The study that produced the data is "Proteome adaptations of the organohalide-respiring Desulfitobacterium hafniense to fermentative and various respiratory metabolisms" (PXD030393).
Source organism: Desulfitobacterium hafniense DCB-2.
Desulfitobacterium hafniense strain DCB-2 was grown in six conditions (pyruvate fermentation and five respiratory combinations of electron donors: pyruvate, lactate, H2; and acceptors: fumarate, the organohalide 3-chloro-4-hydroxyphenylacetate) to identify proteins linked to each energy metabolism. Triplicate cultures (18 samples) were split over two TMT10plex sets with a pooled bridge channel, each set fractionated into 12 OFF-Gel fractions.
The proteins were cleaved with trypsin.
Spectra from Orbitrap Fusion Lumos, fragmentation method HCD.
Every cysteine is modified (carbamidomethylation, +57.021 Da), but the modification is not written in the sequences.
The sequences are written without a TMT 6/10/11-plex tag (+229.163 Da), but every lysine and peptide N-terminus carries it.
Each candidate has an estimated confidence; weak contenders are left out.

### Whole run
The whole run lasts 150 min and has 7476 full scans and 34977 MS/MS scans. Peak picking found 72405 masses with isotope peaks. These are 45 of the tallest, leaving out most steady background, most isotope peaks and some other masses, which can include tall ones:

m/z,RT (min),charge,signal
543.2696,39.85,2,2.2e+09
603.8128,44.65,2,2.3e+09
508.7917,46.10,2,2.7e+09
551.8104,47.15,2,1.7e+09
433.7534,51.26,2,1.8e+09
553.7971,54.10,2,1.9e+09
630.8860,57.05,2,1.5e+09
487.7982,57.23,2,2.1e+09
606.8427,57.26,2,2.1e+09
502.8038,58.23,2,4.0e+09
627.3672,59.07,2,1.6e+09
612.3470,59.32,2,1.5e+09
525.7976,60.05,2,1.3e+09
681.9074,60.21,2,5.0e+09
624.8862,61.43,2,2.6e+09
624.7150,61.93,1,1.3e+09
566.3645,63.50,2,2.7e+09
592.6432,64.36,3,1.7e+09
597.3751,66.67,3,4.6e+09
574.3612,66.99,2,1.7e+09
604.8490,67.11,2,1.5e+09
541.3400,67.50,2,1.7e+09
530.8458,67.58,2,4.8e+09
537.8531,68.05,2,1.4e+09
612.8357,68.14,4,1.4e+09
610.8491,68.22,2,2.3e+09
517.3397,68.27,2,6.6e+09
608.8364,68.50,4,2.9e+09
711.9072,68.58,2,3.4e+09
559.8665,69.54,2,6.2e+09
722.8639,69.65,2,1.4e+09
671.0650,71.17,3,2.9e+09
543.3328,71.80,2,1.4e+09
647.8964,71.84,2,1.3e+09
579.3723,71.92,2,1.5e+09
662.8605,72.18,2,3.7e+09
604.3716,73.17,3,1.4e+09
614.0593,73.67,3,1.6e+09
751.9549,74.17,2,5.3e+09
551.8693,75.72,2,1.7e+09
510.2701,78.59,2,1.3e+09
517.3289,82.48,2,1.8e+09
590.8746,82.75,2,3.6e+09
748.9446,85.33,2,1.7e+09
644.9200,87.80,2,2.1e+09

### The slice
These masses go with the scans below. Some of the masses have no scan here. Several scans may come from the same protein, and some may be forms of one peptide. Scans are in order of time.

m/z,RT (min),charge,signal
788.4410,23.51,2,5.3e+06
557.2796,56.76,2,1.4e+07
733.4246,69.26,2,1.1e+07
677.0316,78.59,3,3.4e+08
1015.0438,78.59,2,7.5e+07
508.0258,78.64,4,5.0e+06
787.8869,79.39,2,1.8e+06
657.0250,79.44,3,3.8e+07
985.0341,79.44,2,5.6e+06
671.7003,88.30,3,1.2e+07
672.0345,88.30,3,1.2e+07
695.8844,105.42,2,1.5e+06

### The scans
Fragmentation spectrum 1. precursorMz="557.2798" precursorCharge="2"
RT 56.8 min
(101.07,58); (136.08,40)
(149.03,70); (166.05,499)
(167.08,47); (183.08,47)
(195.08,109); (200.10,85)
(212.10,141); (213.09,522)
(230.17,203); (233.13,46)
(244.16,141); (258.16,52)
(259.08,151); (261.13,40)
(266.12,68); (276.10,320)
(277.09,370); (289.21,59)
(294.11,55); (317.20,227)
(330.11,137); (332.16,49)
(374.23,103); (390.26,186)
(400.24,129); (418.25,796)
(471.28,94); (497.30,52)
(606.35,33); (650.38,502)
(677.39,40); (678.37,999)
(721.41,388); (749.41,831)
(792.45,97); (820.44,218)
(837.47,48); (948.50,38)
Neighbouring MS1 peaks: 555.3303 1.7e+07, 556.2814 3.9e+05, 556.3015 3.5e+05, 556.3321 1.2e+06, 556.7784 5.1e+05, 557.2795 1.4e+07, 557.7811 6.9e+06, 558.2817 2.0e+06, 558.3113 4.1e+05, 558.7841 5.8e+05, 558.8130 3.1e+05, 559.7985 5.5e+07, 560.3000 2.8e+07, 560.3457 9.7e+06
Match: STPYAAQM(ox)
Confidence in the match: 99%
From: Small ribosomal subunit protein uS11 (rpsK, B8G1Z2)
Fragment matches: 101.07: immonium Q | 136.08: immonium Y | 166.05: y1 | 200.10: internal AQ | 230.17: cleaved tag | 233.13: internal PY-CO | 261.13: internal PY | 276.10: y2-H2O | 277.09: y2-NH3 | 289.21: a1 | 294.11: y2 | 317.20: b1 | 332.16: internal PYA | 390.26: a2 | 400.24: b2-H2O | 418.25: b2 | 497.30: b3-H2O | 650.38: a4 | 678.37: b4 | 721.41: a5 | 749.41: b5 | 792.45: a6 | 820.44: b6 | 948.50: b7

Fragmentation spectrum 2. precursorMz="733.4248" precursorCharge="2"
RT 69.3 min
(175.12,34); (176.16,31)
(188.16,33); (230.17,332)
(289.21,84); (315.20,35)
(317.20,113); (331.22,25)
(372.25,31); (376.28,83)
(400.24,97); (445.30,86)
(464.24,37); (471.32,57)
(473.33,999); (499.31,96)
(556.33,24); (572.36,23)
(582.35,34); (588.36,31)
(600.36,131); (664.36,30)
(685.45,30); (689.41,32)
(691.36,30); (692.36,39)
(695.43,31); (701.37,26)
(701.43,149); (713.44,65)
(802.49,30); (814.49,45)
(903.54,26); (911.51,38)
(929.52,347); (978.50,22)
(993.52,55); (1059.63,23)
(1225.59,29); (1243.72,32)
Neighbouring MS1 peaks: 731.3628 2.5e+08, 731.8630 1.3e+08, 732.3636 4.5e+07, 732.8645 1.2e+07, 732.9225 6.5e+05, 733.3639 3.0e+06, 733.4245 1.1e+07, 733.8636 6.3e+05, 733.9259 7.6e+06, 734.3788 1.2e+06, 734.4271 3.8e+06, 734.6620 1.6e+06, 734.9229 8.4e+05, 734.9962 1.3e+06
Match: SM(ox)VTITDPK
Confidence in the match: 99%
From: Small ribosomal subunit protein uS11 (rpsK, B8G1Z2)
Fragment matches: 230.17: cleaved tag | 289.21: a1 | 317.20: b1 | 376.28: y1 | 400.24: b2-CH4SO | 464.24: b2 | 473.33: y2 | 499.31: b3-CH4SO | 588.36: y3 | 600.36: b4-CH4SO | 664.36: b4 | 689.41: y4 | 701.43: parent-CH4SO^2 | 713.44: b5-CH4SO | 802.49: y5 | 814.49: b6-CH4SO | 903.54: y6 | 929.52: b7-CH4SO | 993.52: b7

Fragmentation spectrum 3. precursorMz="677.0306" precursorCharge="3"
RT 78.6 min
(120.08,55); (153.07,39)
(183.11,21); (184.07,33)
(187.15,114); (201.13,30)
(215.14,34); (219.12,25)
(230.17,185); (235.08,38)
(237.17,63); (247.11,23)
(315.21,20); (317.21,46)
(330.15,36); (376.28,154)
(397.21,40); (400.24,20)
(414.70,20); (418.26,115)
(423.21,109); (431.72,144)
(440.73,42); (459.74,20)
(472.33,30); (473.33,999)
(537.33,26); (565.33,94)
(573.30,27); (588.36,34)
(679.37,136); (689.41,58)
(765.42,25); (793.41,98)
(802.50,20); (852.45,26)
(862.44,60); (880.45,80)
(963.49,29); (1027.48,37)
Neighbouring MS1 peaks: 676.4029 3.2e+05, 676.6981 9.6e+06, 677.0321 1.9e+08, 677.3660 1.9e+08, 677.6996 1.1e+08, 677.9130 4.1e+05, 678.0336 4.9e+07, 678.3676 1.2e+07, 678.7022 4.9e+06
Against scan 2, the neutral mass is about 563.23 Da heavier. Shared peaks include scan 2's b1, y1, y2, y3, y4 and y5. Shifted by that mass: scan 2's b2 to 1027.48 (b7 here).
Match: STFNNSM(ox)VTITDPK
Confidence in the match: 99%
From: Small ribosomal subunit protein uS11 (rpsK, B8G1Z2)
Fragment matches: 120.08: immonium F | 183.11: internal VT-H2O | 187.15: internal TI-CO | 201.13: internal VT | 215.14: internal TI | 219.12: internal M(ox)V-CO | 230.17: cleaved tag | 235.08: internal SM(ox) | 237.17: y2^2 | 247.11: internal M(ox)V | 317.21: b1 | 376.28: y1 | 400.24: b2-H2O | 418.26: b2 | 473.33: y2 | 537.33: a3 | 565.33: b3 | 588.36: y3 | 679.37: b4 | 689.41: y4 | 765.42: a5 | 793.41: b5 | 802.50: y5 | 852.45: a6 | 862.44: b6-H2O | 880.45: b6 | 963.49: b7-CH4SO | 1027.48: b7

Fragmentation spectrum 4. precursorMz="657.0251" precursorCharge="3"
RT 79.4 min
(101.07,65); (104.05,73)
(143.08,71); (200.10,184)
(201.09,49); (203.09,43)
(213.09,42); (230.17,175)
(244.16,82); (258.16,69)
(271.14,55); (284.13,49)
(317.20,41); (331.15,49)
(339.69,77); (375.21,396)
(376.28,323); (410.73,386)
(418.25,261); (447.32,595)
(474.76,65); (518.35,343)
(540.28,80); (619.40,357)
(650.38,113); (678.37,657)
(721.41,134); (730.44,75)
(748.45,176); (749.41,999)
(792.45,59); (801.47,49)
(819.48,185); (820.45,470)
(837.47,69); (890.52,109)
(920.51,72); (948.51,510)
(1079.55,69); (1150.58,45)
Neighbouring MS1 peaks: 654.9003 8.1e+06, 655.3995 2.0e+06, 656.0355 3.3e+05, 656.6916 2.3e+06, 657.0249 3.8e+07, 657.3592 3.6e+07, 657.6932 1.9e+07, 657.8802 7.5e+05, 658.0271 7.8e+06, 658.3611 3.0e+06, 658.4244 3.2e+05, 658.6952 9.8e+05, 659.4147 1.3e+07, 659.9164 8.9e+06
Against scan 1, the neutral mass is about 855.51 Da heavier. The peaks in common include scan 1's b1, b2, b4, b5, b6 and b7.
Match: STPYAAQMAAETAAK
Confidence in the match: 99%
From: Small ribosomal subunit protein uS11 (rpsK, B8G1Z2)
Fragment matches: 101.07: immonium Q | 104.05: immonium M | 143.08: internal AA | 200.10: internal AQ | 201.09: internal AE | 203.09: internal MA | 230.17: cleaved tag | 271.14: internal AAQ | 317.20: b1 | 331.15: internal AQM | 376.28: y1 | 418.25: b2 | 447.32: y2 | 518.35: y3 | 619.40: y4 | 650.38: a4 | 678.37: b4 | 721.41: a5 | 730.44: y5-H2O | 748.45: y5 | 749.41: b5 | 792.45: a6 | 801.47: y6-H2O | 819.48: y6 | 820.45: b6 | 890.52: y7 | 920.51: a7 | 948.51: b7 | 1079.55: b8 | 1150.58: b9

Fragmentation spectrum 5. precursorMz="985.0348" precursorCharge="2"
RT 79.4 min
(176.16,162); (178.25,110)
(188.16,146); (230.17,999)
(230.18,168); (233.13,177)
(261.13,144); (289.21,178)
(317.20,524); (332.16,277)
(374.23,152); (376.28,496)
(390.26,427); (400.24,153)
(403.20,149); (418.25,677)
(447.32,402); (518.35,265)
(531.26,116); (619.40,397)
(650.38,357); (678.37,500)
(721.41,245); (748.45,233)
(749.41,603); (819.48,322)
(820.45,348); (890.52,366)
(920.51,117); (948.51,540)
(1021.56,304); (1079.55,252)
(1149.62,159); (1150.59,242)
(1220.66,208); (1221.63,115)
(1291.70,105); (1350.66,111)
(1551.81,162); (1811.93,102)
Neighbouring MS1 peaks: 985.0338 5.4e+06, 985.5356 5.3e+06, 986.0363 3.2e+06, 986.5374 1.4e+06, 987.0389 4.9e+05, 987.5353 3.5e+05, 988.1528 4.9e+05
Same neutral mass as scan 4, in a different charge state and at about the same time. The peaks in common include scan 4's b9, y1, y2, y3, y4, y5, y6 and y7.
Match: STPYAAQMAAETAAK
Confidence in the match: 99%
From: Small ribosomal subunit protein uS11 (rpsK, B8G1Z2)
Fragment matches: 230.17: cleaved tag | 233.13: internal PY-CO | 261.13: internal PY | 289.21: a1 | 317.20: b1 | 332.16: internal PYA | 376.28: y1 | 390.26: a2 | 400.24: b2-H2O | 403.20: internal PYAA | 418.25: b2 | 447.32: y2 | 518.35: y3 | 531.26: internal PYAAQ | 619.40: y4 | 650.38: a4 | 678.37: b4 | 721.41: a5 | 748.45: y5 | 749.41: b5 | 819.48: y6 | 820.45: b6 | 890.52: y7 | 920.51: a7 | 948.51: b7 | 1021.56: y8 | 1079.55: b8 | 1149.62: y9 | 1150.59: b9 | 1220.66: y10 | 1221.63: b10 | 1291.70: y11 | 1350.66: b11 | 1551.81: y13

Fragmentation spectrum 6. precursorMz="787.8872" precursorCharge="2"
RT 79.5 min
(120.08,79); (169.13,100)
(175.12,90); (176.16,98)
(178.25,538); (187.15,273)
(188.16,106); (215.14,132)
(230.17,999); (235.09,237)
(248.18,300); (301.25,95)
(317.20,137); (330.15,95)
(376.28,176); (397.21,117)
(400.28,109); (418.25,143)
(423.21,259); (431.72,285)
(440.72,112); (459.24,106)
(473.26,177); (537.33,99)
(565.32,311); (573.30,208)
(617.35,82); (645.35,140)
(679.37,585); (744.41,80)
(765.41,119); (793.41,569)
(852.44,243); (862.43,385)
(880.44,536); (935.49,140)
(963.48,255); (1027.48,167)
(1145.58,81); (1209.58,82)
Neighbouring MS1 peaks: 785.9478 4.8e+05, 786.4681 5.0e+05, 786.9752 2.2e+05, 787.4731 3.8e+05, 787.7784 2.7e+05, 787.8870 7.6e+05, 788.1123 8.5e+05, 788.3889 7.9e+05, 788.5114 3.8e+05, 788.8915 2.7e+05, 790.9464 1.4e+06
Against scan 3, the neutral mass is about 454.31 Da lighter. Shared peaks include scan 3's b1, b2, b3, b4, b5, b6 and b7.
Match: STFNNSM(ox)VTITD
Confidence in the match: 99%
From: Small ribosomal subunit protein uS11 (rpsK, B8G1Z2)
Fragment matches: 120.08: immonium F | 230.17: cleaved tag | 235.09: y2 | 317.20: b1 | 418.25: b2 | 537.33: a3 | 565.32: b3 | 679.37: b4 | 765.41: a5 | 793.41: b5 | 852.44: a6 | 862.43: b6-H2O | 880.44: b6 | 963.48: b7-CH4SO | 1027.48: b7 | 1209.58: b9-H2O

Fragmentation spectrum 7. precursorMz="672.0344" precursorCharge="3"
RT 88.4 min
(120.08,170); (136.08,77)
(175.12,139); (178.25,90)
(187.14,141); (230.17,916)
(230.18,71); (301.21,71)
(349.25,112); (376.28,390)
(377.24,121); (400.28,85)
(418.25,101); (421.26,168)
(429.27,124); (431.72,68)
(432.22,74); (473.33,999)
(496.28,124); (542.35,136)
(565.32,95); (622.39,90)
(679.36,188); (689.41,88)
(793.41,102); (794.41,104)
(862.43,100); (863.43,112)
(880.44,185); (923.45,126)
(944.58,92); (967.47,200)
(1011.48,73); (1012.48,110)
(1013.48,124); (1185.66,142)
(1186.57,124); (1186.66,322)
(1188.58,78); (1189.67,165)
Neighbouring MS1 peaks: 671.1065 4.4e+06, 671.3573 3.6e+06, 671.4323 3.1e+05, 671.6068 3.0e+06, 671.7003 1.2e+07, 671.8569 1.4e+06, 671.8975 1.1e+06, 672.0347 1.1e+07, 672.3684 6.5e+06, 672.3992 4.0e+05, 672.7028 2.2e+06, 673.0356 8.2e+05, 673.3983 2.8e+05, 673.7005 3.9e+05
Match: STFNNSMVTITDPK isolated at M+1
Confidence in the match: 99%
From: Small ribosomal subunit protein uS11 (rpsK, B8G1Z2)
Fragment matches: 120.08: immonium F | 230.17: cleaved tag | 376.28: y1 | 418.25: b2 | 473.33: y2 | 565.32: b3 | 679.36: b4 | 689.41: y4 | 793.41: b5 | 794.41: b5 M+1 | 862.43: b6-H2O | 863.43: b6-H2O M+1 | 880.44: b6 | 1011.48: b7 | 1012.48: b7 M+1 | 1013.48: b7 M+2

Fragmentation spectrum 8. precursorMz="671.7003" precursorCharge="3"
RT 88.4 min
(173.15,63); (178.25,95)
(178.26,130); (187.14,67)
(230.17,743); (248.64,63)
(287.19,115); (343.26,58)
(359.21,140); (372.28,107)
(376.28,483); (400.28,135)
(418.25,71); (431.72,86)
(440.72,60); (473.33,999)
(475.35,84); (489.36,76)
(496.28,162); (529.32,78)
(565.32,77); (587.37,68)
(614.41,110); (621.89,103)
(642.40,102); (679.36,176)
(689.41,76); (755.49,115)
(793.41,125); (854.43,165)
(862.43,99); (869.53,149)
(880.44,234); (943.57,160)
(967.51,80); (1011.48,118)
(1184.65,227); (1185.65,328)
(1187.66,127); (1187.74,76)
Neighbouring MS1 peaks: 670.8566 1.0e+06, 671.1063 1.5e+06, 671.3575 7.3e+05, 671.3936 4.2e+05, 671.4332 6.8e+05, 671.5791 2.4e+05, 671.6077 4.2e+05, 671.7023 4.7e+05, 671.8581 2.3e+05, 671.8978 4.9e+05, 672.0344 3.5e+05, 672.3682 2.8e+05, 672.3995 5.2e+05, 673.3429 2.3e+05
Compared with scan 3, this peptide measures about 15.99 Da lighter. Recurring here: that scan's b2, b3, b4, b5, b6, y1, y2 and y4. Moved by the same mass: that scan's b7 to 1011.48.
Match: STFNNSMVTITDPK
Confidence in the match: 99%
From: Small ribosomal subunit protein uS11 (rpsK, B8G1Z2)
Fragment matches: 230.17: cleaved tag | 376.28: y1 | 418.25: b2 | 473.33: y2 | 565.32: b3 | 679.36: b4 | 689.41: y4 | 793.41: b5 | 862.43: b6-H2O | 880.44: b6 | 1011.48: b7

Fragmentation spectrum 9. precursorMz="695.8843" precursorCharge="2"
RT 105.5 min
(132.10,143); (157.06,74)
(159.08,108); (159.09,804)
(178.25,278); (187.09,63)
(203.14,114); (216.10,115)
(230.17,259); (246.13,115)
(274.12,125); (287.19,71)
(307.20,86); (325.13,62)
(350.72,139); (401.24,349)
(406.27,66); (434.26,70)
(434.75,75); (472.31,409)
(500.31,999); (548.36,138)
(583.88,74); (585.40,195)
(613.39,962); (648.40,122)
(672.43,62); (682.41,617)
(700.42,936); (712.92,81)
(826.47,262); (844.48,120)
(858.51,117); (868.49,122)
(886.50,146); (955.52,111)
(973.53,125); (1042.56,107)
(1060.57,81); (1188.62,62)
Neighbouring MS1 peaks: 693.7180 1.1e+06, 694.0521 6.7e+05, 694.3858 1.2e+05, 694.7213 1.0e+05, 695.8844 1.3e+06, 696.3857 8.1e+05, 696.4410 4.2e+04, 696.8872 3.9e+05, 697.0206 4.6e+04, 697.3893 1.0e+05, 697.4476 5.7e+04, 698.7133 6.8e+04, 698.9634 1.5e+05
Match: GNVISWSSAGAL
Confidence in the match: 99%
From: Small ribosomal subunit protein uS11 (rpsK, B8G1Z2)
Fragment matches: 132.10: y1 | 159.08: internal SA | 159.09: immonium W | 203.14: y2 | 216.10: internal SAG | 230.17: cleaved tag | 246.13: internal SW-CO | 274.12: internal SW | 287.19: b1 | 401.24: b2 | 472.31: a3 | 500.31: b3 | 585.40: a4 | 613.39: b4 | 672.43: a5 | 682.41: b5-H2O | 700.42: b5 | 858.51: a6 | 868.49: b6-H2O | 886.50: b6 | 955.52: b7-H2O | 973.53: b7 | 1042.56: b8-H2O | 1060.57: b8 | 1188.62: b10

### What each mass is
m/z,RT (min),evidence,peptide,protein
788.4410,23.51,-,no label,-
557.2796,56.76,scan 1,STPYAAQM(ox),rpsK
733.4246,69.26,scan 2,SM(ox)VTITDPK,rpsK
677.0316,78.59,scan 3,STFNNSM(ox)VTITDPK,rpsK
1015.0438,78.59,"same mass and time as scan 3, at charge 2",STFNNSM(ox)VTITDPK,rpsK
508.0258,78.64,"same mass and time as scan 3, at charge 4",STFNNSM(ox)VTITDPK,rpsK
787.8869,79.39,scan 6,STFNNSM(ox)VTITD,rpsK
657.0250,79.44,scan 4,STPYAAQMAAETAAK,rpsK
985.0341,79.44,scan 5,STPYAAQMAAETAAK,rpsK
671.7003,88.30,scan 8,STFNNSMVTITDPK,rpsK
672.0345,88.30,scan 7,STFNNSMVTITDPK isolated at M+1,rpsK
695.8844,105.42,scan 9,GNVISWSSAGAL,rpsK

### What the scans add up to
- Scans 1, 2, 3, 4, 5, 6, 7, 8 and 9: 6 peptides of Small ribosomal subunit protein uS11 (rpsK, B8G1Z2). These scans cover residues 25-50 and 58-72 of its 129 residues.